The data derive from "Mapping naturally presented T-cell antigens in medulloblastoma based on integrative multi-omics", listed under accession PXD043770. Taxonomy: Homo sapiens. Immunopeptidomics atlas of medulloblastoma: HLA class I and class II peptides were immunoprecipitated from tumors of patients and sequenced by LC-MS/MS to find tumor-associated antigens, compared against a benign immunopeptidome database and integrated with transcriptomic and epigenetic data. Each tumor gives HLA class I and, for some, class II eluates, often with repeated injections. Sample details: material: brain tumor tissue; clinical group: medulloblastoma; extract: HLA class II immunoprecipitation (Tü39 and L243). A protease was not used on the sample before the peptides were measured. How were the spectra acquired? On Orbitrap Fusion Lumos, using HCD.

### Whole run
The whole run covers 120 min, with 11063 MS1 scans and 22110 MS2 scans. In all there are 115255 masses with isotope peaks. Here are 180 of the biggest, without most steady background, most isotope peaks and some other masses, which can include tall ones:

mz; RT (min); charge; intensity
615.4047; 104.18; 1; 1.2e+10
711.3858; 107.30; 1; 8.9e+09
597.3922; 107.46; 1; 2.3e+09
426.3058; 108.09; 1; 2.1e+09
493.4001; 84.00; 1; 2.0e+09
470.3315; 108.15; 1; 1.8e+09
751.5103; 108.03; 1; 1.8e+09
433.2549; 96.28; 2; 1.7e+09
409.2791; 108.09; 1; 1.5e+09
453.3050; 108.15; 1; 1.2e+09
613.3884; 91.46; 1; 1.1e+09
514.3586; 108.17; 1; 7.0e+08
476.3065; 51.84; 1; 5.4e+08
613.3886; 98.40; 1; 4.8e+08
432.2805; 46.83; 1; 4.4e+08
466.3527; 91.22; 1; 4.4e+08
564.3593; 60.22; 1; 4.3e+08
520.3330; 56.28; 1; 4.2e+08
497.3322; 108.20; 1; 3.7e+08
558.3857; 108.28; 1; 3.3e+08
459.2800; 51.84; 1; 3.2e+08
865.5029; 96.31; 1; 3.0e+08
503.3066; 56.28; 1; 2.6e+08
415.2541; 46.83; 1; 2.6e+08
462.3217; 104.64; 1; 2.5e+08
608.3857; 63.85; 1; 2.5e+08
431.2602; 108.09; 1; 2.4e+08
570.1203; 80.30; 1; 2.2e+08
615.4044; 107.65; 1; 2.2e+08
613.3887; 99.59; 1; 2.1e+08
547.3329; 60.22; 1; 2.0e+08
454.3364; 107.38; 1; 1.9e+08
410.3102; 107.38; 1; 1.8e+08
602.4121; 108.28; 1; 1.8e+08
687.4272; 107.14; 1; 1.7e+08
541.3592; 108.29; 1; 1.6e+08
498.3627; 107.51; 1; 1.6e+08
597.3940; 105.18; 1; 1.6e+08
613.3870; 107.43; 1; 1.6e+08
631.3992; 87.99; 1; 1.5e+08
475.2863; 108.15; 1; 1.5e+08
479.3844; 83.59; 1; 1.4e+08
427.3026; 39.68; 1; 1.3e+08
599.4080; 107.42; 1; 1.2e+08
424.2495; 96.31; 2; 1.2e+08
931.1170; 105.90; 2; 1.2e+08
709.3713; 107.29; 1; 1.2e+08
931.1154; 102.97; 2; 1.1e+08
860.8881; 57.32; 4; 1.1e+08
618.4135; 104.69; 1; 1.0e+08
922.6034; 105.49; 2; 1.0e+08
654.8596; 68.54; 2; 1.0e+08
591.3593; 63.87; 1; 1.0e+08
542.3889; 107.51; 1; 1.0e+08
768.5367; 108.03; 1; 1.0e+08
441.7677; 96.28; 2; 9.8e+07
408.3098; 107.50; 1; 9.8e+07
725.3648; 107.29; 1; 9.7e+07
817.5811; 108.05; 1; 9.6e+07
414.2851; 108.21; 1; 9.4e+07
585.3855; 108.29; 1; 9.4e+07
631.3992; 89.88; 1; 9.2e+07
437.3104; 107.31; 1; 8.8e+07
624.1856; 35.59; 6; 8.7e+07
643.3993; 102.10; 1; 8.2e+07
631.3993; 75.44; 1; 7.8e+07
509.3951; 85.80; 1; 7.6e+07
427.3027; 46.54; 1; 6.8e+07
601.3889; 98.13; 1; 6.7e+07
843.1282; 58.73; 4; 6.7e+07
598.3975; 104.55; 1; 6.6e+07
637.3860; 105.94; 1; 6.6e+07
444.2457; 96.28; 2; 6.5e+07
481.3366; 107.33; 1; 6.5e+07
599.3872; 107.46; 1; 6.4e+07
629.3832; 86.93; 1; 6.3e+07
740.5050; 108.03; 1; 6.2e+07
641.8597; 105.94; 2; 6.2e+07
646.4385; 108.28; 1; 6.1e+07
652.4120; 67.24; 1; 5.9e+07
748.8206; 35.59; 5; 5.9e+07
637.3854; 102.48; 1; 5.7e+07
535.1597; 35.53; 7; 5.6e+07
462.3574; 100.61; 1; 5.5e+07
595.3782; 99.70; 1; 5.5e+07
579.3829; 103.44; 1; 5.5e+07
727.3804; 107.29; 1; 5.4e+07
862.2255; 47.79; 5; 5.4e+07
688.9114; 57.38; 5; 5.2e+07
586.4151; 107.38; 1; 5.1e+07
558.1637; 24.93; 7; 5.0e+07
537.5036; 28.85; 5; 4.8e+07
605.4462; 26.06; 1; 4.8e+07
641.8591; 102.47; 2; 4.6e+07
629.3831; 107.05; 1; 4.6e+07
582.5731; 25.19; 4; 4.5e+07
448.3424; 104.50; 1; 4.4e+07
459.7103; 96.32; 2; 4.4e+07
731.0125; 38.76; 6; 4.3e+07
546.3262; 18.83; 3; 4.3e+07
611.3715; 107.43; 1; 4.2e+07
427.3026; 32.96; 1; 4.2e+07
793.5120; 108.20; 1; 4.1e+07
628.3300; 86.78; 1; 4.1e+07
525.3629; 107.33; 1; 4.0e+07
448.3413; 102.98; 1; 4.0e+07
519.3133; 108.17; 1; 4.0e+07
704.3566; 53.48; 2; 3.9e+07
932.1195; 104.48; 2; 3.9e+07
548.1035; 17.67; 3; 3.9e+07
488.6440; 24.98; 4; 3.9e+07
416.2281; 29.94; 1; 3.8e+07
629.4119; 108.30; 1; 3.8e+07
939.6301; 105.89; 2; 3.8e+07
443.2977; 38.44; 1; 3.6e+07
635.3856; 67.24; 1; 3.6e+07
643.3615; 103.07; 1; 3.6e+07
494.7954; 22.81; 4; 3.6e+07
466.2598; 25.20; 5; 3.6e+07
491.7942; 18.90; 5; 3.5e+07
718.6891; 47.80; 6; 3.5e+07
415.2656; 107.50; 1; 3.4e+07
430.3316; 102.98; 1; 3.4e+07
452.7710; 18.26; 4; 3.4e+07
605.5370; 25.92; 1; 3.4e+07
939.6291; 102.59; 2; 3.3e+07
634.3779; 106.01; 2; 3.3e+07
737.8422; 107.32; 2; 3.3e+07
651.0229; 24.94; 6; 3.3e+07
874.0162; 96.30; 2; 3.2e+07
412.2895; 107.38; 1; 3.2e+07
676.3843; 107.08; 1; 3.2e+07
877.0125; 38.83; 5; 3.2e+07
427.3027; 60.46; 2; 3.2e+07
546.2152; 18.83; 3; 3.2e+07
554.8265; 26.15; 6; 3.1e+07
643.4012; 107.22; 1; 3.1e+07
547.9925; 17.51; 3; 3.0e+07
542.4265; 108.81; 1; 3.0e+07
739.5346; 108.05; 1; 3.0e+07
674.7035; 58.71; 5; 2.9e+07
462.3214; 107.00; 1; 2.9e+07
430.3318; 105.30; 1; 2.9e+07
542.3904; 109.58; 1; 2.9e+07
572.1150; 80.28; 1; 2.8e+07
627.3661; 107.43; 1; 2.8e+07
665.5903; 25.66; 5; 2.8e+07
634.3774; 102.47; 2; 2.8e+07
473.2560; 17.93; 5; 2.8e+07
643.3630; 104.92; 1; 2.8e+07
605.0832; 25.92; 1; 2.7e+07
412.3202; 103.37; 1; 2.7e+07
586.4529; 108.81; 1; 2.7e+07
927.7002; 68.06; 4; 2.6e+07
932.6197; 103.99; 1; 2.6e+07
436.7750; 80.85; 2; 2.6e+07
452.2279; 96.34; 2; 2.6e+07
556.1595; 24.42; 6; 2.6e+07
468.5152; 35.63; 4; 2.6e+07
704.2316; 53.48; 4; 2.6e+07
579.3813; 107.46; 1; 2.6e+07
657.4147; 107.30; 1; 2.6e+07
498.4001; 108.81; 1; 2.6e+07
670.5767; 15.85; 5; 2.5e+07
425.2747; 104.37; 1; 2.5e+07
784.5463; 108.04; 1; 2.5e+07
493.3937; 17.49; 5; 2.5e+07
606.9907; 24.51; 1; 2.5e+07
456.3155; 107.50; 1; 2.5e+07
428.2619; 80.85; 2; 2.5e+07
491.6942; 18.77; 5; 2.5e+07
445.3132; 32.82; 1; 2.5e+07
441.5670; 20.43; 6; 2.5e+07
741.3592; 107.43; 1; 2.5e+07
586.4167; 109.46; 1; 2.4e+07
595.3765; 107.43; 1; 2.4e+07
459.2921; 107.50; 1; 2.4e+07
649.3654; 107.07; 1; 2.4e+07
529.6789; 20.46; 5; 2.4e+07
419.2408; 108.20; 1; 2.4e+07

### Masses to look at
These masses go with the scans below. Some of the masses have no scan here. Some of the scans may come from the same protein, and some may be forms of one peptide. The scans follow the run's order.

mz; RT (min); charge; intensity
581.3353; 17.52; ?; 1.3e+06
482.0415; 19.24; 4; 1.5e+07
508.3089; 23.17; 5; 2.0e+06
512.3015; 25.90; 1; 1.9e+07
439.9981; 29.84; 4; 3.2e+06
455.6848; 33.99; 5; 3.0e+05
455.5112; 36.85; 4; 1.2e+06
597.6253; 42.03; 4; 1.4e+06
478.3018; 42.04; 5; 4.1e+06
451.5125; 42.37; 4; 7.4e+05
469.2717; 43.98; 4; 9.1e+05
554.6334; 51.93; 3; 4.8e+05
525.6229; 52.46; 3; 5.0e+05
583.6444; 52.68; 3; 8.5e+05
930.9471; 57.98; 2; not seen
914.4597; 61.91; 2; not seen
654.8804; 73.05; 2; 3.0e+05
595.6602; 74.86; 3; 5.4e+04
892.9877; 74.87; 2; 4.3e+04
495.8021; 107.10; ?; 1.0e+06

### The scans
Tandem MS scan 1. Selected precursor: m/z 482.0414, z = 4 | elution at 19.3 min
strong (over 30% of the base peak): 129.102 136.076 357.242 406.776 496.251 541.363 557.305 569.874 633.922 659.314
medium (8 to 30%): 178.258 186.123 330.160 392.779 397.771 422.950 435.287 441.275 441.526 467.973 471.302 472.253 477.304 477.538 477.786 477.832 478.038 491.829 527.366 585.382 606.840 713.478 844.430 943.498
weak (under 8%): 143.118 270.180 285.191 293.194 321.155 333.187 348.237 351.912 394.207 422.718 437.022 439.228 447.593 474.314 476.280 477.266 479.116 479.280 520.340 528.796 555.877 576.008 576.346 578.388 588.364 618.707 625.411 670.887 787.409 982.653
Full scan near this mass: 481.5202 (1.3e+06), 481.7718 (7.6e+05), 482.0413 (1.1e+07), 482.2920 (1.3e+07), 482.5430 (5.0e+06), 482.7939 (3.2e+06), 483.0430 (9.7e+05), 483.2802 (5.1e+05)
What each peak is: 439.23 [y3 +TRY], 496.25 [y4 +G], 659.31 [y5 +Y], 330.16 [y5 2+], 787.41 [y6 +K], 394.21 [y6 2+], 844.43 [y7 +G], 422.72 [y7 2+], 943.50 [y8 +V], 472.25 [y8 2+], 528.80 [y9 2+ +I], 557.31 [y10 2+ +G], 606.84 [y11 2+ +V], 670.89 [y12 2+ +K], 447.59 [y12 3+], 576.01 [y15 3+ +RTK], 618.71 [y16 3+ +K], 585.38 [b5], 293.19 [b5 2+], 713.48 [b6 +K], 357.24 [b6 2+], 406.78 [b7 2+ +V], 435.29 [b8 2+ +G], 982.65 [b9 +I], 491.83 [b9 2+], 541.36 [b10 2+ +V], 569.87 [b11 2+ +G], 633.92 [b12 2+ +K], 422.95 [b12 3+], 477.30 [b13 3+ +Y], 321.16 [y2-NH3], 348.24 [b6-H2O 2+], 397.77 [b7-H2O 2+], 625.41 [b12-NH3 2+], 477.54 [precursor-H2O 4+], 477.79 [precursor-NH3 4+], 186.12 [internal GK], 270.18 [internal VGI], 285.19 [internal KVG], 136.08 [immonium Y], 478.04 [precursor-NH3 4+ isotope], 576.35 [y15 3+ isotope]
Candidate: AKRTKKVGIVGKYGTRY, firm, 99%
From: Large ribosomal subunit protein eL43 (RPL37A, P61513)

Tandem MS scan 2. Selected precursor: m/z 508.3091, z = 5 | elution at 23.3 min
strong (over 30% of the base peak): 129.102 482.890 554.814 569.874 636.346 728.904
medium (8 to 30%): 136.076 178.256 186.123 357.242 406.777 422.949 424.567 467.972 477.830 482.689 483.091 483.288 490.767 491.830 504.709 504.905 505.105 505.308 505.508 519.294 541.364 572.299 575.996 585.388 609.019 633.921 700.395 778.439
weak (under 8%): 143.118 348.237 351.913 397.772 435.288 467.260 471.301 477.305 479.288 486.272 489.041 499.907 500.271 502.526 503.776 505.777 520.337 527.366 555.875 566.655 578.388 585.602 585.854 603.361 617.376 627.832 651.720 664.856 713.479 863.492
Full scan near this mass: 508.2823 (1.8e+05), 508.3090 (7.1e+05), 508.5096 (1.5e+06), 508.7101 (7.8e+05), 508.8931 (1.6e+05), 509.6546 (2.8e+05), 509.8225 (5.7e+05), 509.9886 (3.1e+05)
Against scan 1, the neutral mass is about 612.37 Da heavier. The peaks in common include scan 1's b7 2+, b8 2+, b9 2+, b10 2+, b11 2+, b12 2+, b12 3+ and b13 3+. Moved by the same mass, divided by the ion's charge: scan 1's y5 2+ to 636.35 (y11 2+ here), y6 2+ to 700.40 (y12 2+ here), y7 2+ to 728.90 (y13 2+ here), y8 2+ to 778.44 (y14 2+ here), y10 2+ to 863.49 (y16 2+ here).
What each peak is: 554.81 [y10 2+], 636.35 [y11 2+ +Y], 424.57 [y11 3+], 700.40 [y12 2+ +K], 467.26 [y12 3+], 728.90 [y13 2+ +G], 486.27 [y13 3+], 778.44 [y14 2+ +V], 519.29 [y14 3+], 863.49 [y16 2+ +GI], 576.00 [y16 3+], 609.02 [y17 3+ +V], 651.72 [y18 3+ +K], 585.39 [b5], 713.48 [b6 +K], 357.24 [b6 2+], 406.78 [b7 2+ +V], 435.29 [b8 2+ +G], 491.83 [b9 2+ +I], 541.36 [b10 2+ +V], 569.87 [b11 2+ +G], 633.92 [b12 2+ +K], 422.95 [b12 3+], 477.31 [b13 3+ +Y], 129.10 [y1-H2O], 627.83 [y11-NH3 2+], 348.24 [b6-H2O 2+], 397.77 [b7-H2O 2+], 504.71 [precursor-H2O 5+], 504.91 [precursor-NH3 5+], 186.12 [internal GK], 136.08 [immonium Y], 505.11 [precursor-NH3 5+ isotope], 505.31 [precursor-NH3 5+ 2nd isotope], 505.51 [precursor-NH3 5+ 3rd isotope]
Candidate: AKRTKKVGIVGKYGTRYGASLRK, good, 90%
From: Large ribosomal subunit protein eL43 (RPL37A, P61513)

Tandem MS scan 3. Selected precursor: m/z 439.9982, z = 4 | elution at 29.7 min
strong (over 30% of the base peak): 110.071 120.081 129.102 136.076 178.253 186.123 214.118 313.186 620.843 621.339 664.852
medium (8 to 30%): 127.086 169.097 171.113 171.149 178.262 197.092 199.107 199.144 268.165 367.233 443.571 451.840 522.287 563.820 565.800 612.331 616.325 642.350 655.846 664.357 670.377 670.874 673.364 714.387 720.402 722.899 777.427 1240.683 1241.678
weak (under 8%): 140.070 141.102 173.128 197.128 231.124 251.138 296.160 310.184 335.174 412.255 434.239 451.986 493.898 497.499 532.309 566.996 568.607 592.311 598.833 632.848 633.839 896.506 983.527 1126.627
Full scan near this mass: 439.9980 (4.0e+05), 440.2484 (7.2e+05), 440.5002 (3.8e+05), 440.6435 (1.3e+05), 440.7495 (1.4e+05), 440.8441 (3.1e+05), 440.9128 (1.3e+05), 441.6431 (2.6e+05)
What each peak is: nothing assigned
Candidate: no reliable match

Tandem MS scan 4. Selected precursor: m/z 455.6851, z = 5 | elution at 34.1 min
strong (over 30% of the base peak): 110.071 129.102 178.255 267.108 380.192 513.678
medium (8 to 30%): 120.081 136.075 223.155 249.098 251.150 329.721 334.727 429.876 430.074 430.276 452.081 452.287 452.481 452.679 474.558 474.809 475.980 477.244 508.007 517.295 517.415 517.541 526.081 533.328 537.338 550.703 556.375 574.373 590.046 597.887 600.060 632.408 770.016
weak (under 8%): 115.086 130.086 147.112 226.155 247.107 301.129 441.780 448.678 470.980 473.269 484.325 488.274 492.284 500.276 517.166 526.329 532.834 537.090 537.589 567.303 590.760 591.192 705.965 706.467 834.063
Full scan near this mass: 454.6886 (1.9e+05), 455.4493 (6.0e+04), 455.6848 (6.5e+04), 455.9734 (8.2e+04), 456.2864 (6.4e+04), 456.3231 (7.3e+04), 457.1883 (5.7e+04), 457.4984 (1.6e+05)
What each peak is: 147.11 [y1 +K], 329.72 [y5 2+], 475.98 [y11 3+], 770.02 [y12 2+ +L], 513.68 [y12 3+], 834.06 [y13 2+ +K], 556.38 [y13 3+], 600.06 [y14 3+ +M], 632.41 [y15 3+ +P], 429.88 [y17 5+ +HL], 267.11 [b2 +(+42.01)-SH], 380.19 [b3 +L], 477.24 [b4 +P], 129.10 [y1-H2O], 130.09 [y1-NH3], 441.78 [y7-H2O 2+], 249.10 [b2-H2O], 473.27 [b8-NH3 2+], 452.08 [precursor-H2O 5+], 110.07 [immonium H], 430.07 [y17 5+ isotope], 430.28 [y17 5+ 2nd isotope]
Candidate: (+42.01)-SHLPMKLLRKKIEKRNLK, good, 90%
From: ATP-dependent RNA helicase DDX18 (DDX18, Q9NVP1)

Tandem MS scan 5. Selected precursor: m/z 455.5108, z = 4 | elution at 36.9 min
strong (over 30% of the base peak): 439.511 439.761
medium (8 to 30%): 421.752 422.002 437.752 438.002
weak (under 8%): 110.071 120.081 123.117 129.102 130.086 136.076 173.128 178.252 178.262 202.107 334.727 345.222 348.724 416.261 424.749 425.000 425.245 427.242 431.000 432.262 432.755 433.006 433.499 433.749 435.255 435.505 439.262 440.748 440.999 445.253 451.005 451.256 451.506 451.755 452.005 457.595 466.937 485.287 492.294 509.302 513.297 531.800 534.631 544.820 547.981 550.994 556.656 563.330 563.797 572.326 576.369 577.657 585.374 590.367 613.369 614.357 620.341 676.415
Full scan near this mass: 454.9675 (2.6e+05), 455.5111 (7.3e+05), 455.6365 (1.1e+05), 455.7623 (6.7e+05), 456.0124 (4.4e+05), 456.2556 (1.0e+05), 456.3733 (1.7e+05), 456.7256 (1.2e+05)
What each peak is: 416.26 [y4], 563.33 [y5 +F], 676.42 [y6 +L], 509.30 [y9 2+ +NAR], 544.82 [y10 2+ +A], 439.26 [y12 3+ +AR], 614.36 [y11-NH3 2+], 563.80 [b10-NH3 2+], 620.34 [b11-NH3 2+], 173.13 [a2], 439.51 [precursor-CH4SO 4+], 451.01 [precursor-H2O 4+], 451.26 [precursor-NH3 4+], 120.08 [immonium F], 439.76 [precursor-CH4SO 4+ isotope], 451.51 [precursor-NH3 4+ isotope], 451.76 [precursor-NH3 4+ 2nd isotope], 452.01 [precursor-NH3 4+ 3rd isotope]
Candidate: SLRM(+15.99)ARANARLFGIRA, good, 90%
From: Large ribosomal subunit protein eL13 (RPL13, P26373)

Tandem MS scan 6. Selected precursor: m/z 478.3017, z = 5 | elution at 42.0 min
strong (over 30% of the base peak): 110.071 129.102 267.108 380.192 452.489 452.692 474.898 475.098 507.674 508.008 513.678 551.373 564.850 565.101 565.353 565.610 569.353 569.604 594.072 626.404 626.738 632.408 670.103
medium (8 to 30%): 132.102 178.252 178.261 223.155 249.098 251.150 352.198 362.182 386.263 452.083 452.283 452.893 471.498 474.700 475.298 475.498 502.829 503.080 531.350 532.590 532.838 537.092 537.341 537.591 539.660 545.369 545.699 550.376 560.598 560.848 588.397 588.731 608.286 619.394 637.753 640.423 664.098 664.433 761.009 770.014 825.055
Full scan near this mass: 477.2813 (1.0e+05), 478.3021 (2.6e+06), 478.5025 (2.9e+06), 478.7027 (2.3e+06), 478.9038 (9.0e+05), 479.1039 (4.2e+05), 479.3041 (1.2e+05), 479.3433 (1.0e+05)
Against scan 4, this peptide measures about 113.08 Da heavier. Shared peaks include scan 4's b2 and b3. Shifted by that mass, divided by the ion's charge: scan 4's y5 2+ to 386.26 (y6 2+ here), y11 3+ to 513.68 (y12 3+ here), y12 3+ to 551.37 (y13 3+ here), y13 3+ to 594.07 (y14 3+ here), y14 3+ to 637.75 (y15 3+ here).
What each peak is: 132.10 [y1 +L], 386.26 [y6 2+], 770.01 [y12 2+], 513.68 [y12 3+], 551.37 [y13 3+ +L], 594.07 [y14 3+ +K], 637.75 [y15 3+ +M], 670.10 [y16 3+ +P], 267.11 [b2 +(+42.01)-SH], 380.19 [b3 +L], 608.29 [b5 +PM], 539.66 [b13 3+], 626.40 [y5-NH3], 761.01 [y12-H2O 2+], 249.10 [b2-H2O], 362.18 [b3-H2O], 352.20 [a3], 474.70 [precursor-H2O 5+], 474.90 [precursor-NH3 5+], 110.07 [immonium H], 475.10 [precursor-NH3 5+ isotope], 475.30 [precursor-NH3 5+ 2nd isotope], 475.50 [precursor-NH3 5+ 3rd isotope]
Candidate: (+42.01)-SHLPMKLLRKKIEKRNLKL, good, 90%
From: ATP-dependent RNA helicase DDX18 (DDX18, Q9NVP1)

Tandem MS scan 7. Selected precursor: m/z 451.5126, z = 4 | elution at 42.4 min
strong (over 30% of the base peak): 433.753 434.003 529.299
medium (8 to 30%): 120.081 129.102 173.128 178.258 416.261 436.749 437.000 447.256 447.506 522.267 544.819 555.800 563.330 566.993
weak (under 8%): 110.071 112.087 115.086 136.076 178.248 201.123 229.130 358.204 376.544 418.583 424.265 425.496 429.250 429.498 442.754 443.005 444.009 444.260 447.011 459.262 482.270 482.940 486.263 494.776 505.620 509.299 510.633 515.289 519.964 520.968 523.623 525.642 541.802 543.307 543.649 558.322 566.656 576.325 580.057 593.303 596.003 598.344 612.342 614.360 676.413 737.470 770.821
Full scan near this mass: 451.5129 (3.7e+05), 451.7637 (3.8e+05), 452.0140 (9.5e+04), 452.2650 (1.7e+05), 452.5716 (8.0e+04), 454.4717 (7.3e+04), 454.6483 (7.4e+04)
Compared with scan 5, this peptide measures about 15.99 Da lighter. The peaks in common include scan 5's y4, y5, y6, y9 2+ and y10 2+.
What each peak is: 416.26 [y4], 563.33 [y5 +F], 676.41 [y6 +L], 509.30 [y9 2+ +NAR], 544.82 [y10 2+ +A], 482.94 [y13 3+ +MAR], 201.12 [b2 +SL], 358.20 [b6 2+], 486.26 [b9 2+ +ANA], 376.54 [b10 3+ +R], 482.27 [b13 3+ +LFG], 519.96 [b14 3+ +I], 229.13 [y2-NH3], 614.36 [y11-NH3 2+], 555.80 [b10-NH3 2+], 612.34 [b11-NH3 2+], 173.13 [a2], 447.01 [precursor-H2O 4+], 447.26 [precursor-NH3 4+], 515.29 [internal RMAR], 112.09 [immonium R-NH3], 120.08 [immonium F], 447.51 [precursor-NH3 4+ isotope]
Candidate: SLRMARANARLFGIRA, firm, 99%
From: Large ribosomal subunit protein eL13 (RPL13, P26373)

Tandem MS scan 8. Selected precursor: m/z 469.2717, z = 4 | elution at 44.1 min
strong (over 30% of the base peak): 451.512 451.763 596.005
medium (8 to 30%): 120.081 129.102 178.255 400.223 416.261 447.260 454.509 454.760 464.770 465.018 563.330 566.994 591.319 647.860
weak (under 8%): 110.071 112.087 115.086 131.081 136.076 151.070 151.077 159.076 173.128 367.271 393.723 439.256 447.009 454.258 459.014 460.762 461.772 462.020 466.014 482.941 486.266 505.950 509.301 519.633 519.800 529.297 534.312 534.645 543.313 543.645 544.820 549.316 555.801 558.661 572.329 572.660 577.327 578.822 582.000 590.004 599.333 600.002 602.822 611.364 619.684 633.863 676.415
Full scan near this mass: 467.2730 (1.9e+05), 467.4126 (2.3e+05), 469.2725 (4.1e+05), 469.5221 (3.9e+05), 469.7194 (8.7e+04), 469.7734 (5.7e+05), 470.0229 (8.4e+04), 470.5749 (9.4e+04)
Against scan 7, this peptide measures about 71.04 Da heavier. The peaks in common include scan 7's y4, y5, y6, y9 2+, y10 2+ and y13 3+. Moved by the same mass, divided by the ion's charge: scan 7's b6 2+ to 393.72 (b7 2+ here), b10 3+ to 400.22 (b11 3+ here), b13 3+ to 505.95 (b14 3+ here), b14 3+ to 543.65 (b15 3+ here).
What each peak is: 416.26 [y4], 563.33 [y5 +F], 676.42 [y6 +L], 509.30 [y9 2+ +NAR], 544.82 [y10 2+ +A], 439.26 [y12 3+ +AR], 482.94 [y13 3+ +M], 451.51 [y16 4+ +SLR], 159.08 [b2 +AS], 393.72 [b7 2+], 486.27 [b9 2+ +AN], 400.22 [b11 3+ +AR], 505.95 [b14 3+ +LFG], 543.65 [b15 3+ +I], 591.32 [b11-NH3 2+], 647.86 [b12-NH3 2+], 131.08 [a2], 464.77 [precursor-H2O 4+], 465.02 [precursor-NH3 4+], 112.09 [immonium R-NH3], 120.08 [immonium F], 451.76 [y16 4+ isotope]
Candidate: ASLRMARANARLFGIRA, firm, 99%
From: Large ribosomal subunit protein eL13 (RPL13, P26373)

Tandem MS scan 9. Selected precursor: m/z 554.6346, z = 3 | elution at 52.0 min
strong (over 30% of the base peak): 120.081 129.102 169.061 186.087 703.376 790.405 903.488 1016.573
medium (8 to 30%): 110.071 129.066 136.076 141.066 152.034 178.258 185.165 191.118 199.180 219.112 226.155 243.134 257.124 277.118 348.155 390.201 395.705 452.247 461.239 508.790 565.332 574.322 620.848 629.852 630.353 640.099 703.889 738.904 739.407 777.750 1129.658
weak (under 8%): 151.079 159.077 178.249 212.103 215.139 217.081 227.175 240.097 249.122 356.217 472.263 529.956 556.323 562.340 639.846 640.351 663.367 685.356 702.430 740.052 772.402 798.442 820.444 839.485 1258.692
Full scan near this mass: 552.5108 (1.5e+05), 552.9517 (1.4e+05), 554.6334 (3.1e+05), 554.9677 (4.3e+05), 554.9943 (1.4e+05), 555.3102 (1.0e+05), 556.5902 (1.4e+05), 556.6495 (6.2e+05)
What each peak is: 703.38 [y6], 790.41 [y7 +S], 395.71 [y7 2+], 903.49 [y8 +L], 452.25 [y8 2+], 1016.57 [y9 +I], 508.79 [y9 2+], 1129.66 [y10 +L], 565.33 [y10 2+], 1258.69 [y11 +E], 629.85 [y11 2+], 738.90 [y13 2+ +AF], 186.09 [b2 +GQ], 257.12 [b3 +A], 217.08 [y2-H2O], 685.36 [y6-H2O], 556.32 [y10-H2O 2+], 620.85 [y11-H2O 2+], 169.06 [b2-NH3], 240.10 [b3-NH3], 191.12 [internal AF-CO], 199.18 [internal LI-CO], 215.14 [internal EL-CO], 219.11 [internal AF], 227.18 [internal LI], 243.13 [internal EL], 249.12 [internal FE-CO], 277.12 [internal FE], 348.16 [internal AFE], 356.22 [internal ELI], 390.20 [internal FEL], 461.24 [internal AFEL], 120.08 [immonium F], 630.35 [y11 2+ isotope], 739.41 [y13 2+ isotope]
Candidate: GQAFELILSPRSKES, firm, 99%
From: Stathmin (STMN1, P16949)

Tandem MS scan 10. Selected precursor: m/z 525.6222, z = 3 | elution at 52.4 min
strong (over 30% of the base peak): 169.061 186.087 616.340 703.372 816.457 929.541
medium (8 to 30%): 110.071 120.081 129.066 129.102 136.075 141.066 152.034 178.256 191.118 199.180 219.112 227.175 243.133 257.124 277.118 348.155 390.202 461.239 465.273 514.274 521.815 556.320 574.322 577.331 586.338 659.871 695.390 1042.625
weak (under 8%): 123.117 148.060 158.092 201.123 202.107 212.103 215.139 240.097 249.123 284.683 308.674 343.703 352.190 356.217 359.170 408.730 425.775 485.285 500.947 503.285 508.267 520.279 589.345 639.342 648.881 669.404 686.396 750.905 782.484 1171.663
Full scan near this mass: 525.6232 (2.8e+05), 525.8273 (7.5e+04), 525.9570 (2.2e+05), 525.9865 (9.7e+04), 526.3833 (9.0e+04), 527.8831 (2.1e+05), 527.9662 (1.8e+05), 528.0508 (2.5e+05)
Relative to scan 9, the neutral mass is about 87.04 Da lighter. The peaks in common include scan 9's b2 and b3. Moved by the same mass, divided by the ion's charge: that scan's y6 to 616.34 (y5 here), y7 to 703.37 (y6 here), y7 2+ to 352.19 (y6 2+ here), y8 to 816.46 (y7 here), y8 2+ to 408.73 (y7 2+ here).
What each peak is: 148.06 [y1 +E], 616.34 [y5], 308.67 [y5 2+], 703.37 [y6 +S], 352.19 [y6 2+], 816.46 [y7 +L], 408.73 [y7 2+], 929.54 [y8 +I], 465.27 [y8 2+], 1042.63 [y9 +L], 521.82 [y9 2+], 1171.66 [y10 +E], 586.34 [y10 2+], 659.87 [y11 2+ +F], 695.39 [y12 2+ +A], 186.09 [b2 +GQ], 257.12 [b3 +A], 577.33 [y10-H2O 2+], 750.91 [y13-NH3 2+], 169.06 [b2-NH3], 240.10 [b3-NH3], 158.09 [a2], 191.12 [internal AF-CO], 199.18 [internal LI-CO], 201.12 [internal LS], 215.14 [internal EL-CO], 219.11 [internal AF], 227.18 [internal LI], 243.13 [internal EL], 249.12 [internal FE-CO], 277.12 [internal FE], 348.16 [internal AFE], 356.22 [internal ELI], 390.20 [internal FEL], 461.24 [internal AFEL], 503.29 [internal FELI], 120.08 [immonium F]
Candidate: GQAFELILSPRSKE, firm, 99%
From: Stathmin (STMN1, P16949)

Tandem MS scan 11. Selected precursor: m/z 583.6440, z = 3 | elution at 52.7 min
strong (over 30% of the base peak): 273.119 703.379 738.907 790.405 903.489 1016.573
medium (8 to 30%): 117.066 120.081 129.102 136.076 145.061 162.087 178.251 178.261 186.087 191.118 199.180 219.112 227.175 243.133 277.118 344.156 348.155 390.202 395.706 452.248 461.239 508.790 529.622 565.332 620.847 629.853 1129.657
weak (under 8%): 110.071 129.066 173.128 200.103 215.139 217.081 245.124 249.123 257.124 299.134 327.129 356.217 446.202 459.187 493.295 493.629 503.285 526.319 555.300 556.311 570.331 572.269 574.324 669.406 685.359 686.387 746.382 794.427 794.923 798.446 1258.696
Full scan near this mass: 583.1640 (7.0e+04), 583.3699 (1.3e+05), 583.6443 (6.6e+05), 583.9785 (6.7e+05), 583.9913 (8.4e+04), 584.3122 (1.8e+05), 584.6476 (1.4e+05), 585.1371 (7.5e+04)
Compared with scan 9, this peptide measures about 87.03 Da heavier. Recurring here: scan 9's y8 2+, y9, y9 2+, y10, y10 2+, y11, y11 2+ and y13 2+. Shifted by that mass: scan 9's b2 to 273.12 (b3 here), b3 to 344.16 (b4 here).
What each peak is: 703.38 [y6], 790.41 [y7 +S], 395.71 [y7 2+], 903.49 [y8 +L], 452.25 [y8 2+], 1016.57 [y9 +I], 508.79 [y9 2+], 1129.66 [y10 +L], 565.33 [y10 2+], 1258.70 [y11 +E], 629.85 [y11 2+], 738.91 [y13 2+ +AF], 145.06 [b2 +SG], 273.12 [b3 +Q], 344.16 [b4 +A], 217.08 [y2-H2O], 685.36 [y6-H2O], 620.85 [y11-H2O 2+], 794.43 [y14-NH3 2+], 327.13 [b4-NH3], 117.07 [a2], 245.12 [a3], 186.09 [internal GQ], 191.12 [internal AF-CO], 199.18 [internal LI-CO], 200.10 [internal QA], 215.14 [internal EL-CO], 219.11 [internal AF], 227.18 [internal LI], 243.13 [internal EL], 249.12 [internal FE-CO], 257.12 [internal GQA], 277.12 [internal FE], 348.16 [internal AFE], 356.22 [internal ELI], 390.20 [internal FEL], 461.24 [internal AFEL], 503.29 [internal FELI], 120.08 [immonium F], 794.92 [y14-NH3 2+ isotope]
Candidate: SGQAFELILSPRSKES, firm, 99%
From: Stathmin (STMN1, P16949)

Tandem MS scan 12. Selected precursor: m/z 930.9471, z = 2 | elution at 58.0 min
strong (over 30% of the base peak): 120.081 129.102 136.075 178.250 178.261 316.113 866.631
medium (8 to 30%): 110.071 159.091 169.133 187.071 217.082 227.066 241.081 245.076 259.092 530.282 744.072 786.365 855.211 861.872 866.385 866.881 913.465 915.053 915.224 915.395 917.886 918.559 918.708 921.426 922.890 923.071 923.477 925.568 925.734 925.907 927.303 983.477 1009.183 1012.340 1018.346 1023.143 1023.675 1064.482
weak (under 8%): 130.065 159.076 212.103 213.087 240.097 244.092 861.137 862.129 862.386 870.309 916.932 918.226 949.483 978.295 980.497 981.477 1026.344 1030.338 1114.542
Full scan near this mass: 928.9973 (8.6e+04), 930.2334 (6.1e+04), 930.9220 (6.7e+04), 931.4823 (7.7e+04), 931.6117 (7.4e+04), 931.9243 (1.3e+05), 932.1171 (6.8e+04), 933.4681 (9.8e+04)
What each peak is: nothing assigned
Candidate: none found

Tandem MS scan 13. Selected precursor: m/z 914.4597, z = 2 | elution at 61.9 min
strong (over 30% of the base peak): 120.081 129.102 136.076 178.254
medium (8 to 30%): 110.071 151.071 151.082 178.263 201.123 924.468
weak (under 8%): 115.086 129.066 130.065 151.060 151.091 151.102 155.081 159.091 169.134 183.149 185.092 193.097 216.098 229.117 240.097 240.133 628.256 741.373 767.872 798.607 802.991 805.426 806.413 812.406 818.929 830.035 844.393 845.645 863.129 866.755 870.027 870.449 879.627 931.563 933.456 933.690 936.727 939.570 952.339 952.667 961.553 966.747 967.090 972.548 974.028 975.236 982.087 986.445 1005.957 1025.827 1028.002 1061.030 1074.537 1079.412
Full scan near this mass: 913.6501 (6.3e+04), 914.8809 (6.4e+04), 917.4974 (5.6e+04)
What each peak is: nothing assigned
Candidate: not identified

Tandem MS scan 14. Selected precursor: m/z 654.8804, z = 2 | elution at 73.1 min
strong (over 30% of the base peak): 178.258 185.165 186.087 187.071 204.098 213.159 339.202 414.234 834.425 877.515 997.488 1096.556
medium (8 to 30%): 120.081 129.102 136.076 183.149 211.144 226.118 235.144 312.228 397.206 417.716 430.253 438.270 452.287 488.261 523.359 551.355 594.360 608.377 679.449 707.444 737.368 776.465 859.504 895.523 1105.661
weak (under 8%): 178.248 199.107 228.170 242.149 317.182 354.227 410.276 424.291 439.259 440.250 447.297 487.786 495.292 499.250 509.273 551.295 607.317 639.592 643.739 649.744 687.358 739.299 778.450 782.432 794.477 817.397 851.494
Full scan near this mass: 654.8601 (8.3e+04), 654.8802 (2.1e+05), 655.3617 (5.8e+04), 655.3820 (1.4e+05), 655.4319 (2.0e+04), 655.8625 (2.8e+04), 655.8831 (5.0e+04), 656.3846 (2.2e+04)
What each peak is: 204.10 [y2 +QG], 317.18 [y3 +L], 414.23 [y4 +P], 211.14 [b2 +LP], 339.20 [b3 +Q], 452.29 [b4 +L], 551.36 [b5 +V], 608.38 [b6 +G], 707.44 [b7 +V], 794.48 [b8 +S], 895.52 [b9 +T], 1105.66 [b11 +PL], 186.09 [y2-H2O], 187.07 [y2-NH3], 397.21 [y4-NH3], 776.47 [b8-H2O], 877.52 [b9-H2O], 183.15 [a2], 424.29 [a4], 523.36 [a5], 679.45 [a7], 438.27 [internal PQLV], 440.25 [internal TPLQ], 495.29 [internal PQLVG], 594.36 [internal PQLVGV]
Candidate: LPQLVGVSTPLQG, firm, 99%
From: Beta-1,4-galactosyltransferase 1 (B4GALT1, P15291)

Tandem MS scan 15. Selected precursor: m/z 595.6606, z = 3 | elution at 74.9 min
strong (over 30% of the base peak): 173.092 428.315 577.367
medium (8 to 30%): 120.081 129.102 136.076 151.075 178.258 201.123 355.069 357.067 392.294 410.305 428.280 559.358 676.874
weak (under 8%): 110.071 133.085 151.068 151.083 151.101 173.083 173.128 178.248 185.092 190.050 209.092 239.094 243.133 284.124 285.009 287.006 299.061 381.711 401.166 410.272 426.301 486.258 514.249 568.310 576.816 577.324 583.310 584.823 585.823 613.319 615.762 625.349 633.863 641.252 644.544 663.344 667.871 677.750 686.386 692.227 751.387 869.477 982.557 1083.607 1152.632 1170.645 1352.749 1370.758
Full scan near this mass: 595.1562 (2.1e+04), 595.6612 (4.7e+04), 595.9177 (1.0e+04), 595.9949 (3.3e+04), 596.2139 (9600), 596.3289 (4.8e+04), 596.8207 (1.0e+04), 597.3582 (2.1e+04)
What each peak is: 173.09 [y2 +PG], 185.09 [b2 +SP], 401.17 [b4 +SE], 514.25 [b5 +I], 613.32 [b6 +V], 869.48 [b8 +KQ], 982.56 [b9 +I], 1083.61 [b10 +T], 1170.65 [b11 +S], 585.82 [b11 2+], 1370.76 [b13 +IS], 284.12 [y3-H2O], 1152.63 [b11-H2O], 576.82 [b11-H2O 2+], 1352.75 [b13-H2O], 676.87 [b13-H2O 2+], 486.26 [a5]
Candidate: SPSEIVKQITSISIEPG, firm, 99%
From: Small ribosomal subunit protein uS10 (RPS20, P60866)

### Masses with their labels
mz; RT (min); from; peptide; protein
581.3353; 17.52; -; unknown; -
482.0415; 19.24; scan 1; AKRTKKVGIVGKYGTRY; RPL37A
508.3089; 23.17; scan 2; AKRTKKVGIVGKYGTRYGASLRK; RPL37A
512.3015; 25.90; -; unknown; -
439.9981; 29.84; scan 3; unknown; -
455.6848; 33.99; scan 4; (+42.01)-SHLPMKLLRKKIEKRNLK; DDX18
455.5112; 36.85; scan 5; SLRM(+15.99)ARANARLFGIRA; RPL13
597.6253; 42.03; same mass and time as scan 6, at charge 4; (+42.01)-SHLPMKLLRKKIEKRNLKL; DDX18
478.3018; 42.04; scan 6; (+42.01)-SHLPMKLLRKKIEKRNLKL; DDX18
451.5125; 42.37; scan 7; SLRMARANARLFGIRA; RPL13
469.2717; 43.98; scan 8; ASLRMARANARLFGIRA; RPL13
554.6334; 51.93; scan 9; GQAFELILSPRSKES; STMN1
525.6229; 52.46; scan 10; GQAFELILSPRSKE; STMN1
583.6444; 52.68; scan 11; SGQAFELILSPRSKES; STMN1
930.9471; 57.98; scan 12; unknown; -
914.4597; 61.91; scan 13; unknown; -
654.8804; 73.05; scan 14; LPQLVGVSTPLQG; B4GALT1
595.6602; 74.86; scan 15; SPSEIVKQITSISIEPG; RPS20
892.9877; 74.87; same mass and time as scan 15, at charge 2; SPSEIVKQITSISIEPG; RPS20
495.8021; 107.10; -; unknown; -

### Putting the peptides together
- Scans 1 and 2: 2 peptides of Large ribosomal subunit protein eL43 (RPL37A, P61513). These scans cover residues 2-24 of its 92 residues.
- Scans 4 and 6: 2 peptides of ATP-dependent RNA helicase DDX18 (DDX18, Q9NVP1). These scans cover residues 2-20 of its 670 residues.
- Scans 5, 7 and 8: 2 peptides of Large ribosomal subunit protein eL13 (RPL13, P26373). These scans cover residues 180-196 of its 211 residues.
- Scans 9, 10 and 11: 3 peptides of Stathmin (STMN1, P16949). These scans cover residues 16-31 of its 149 residues.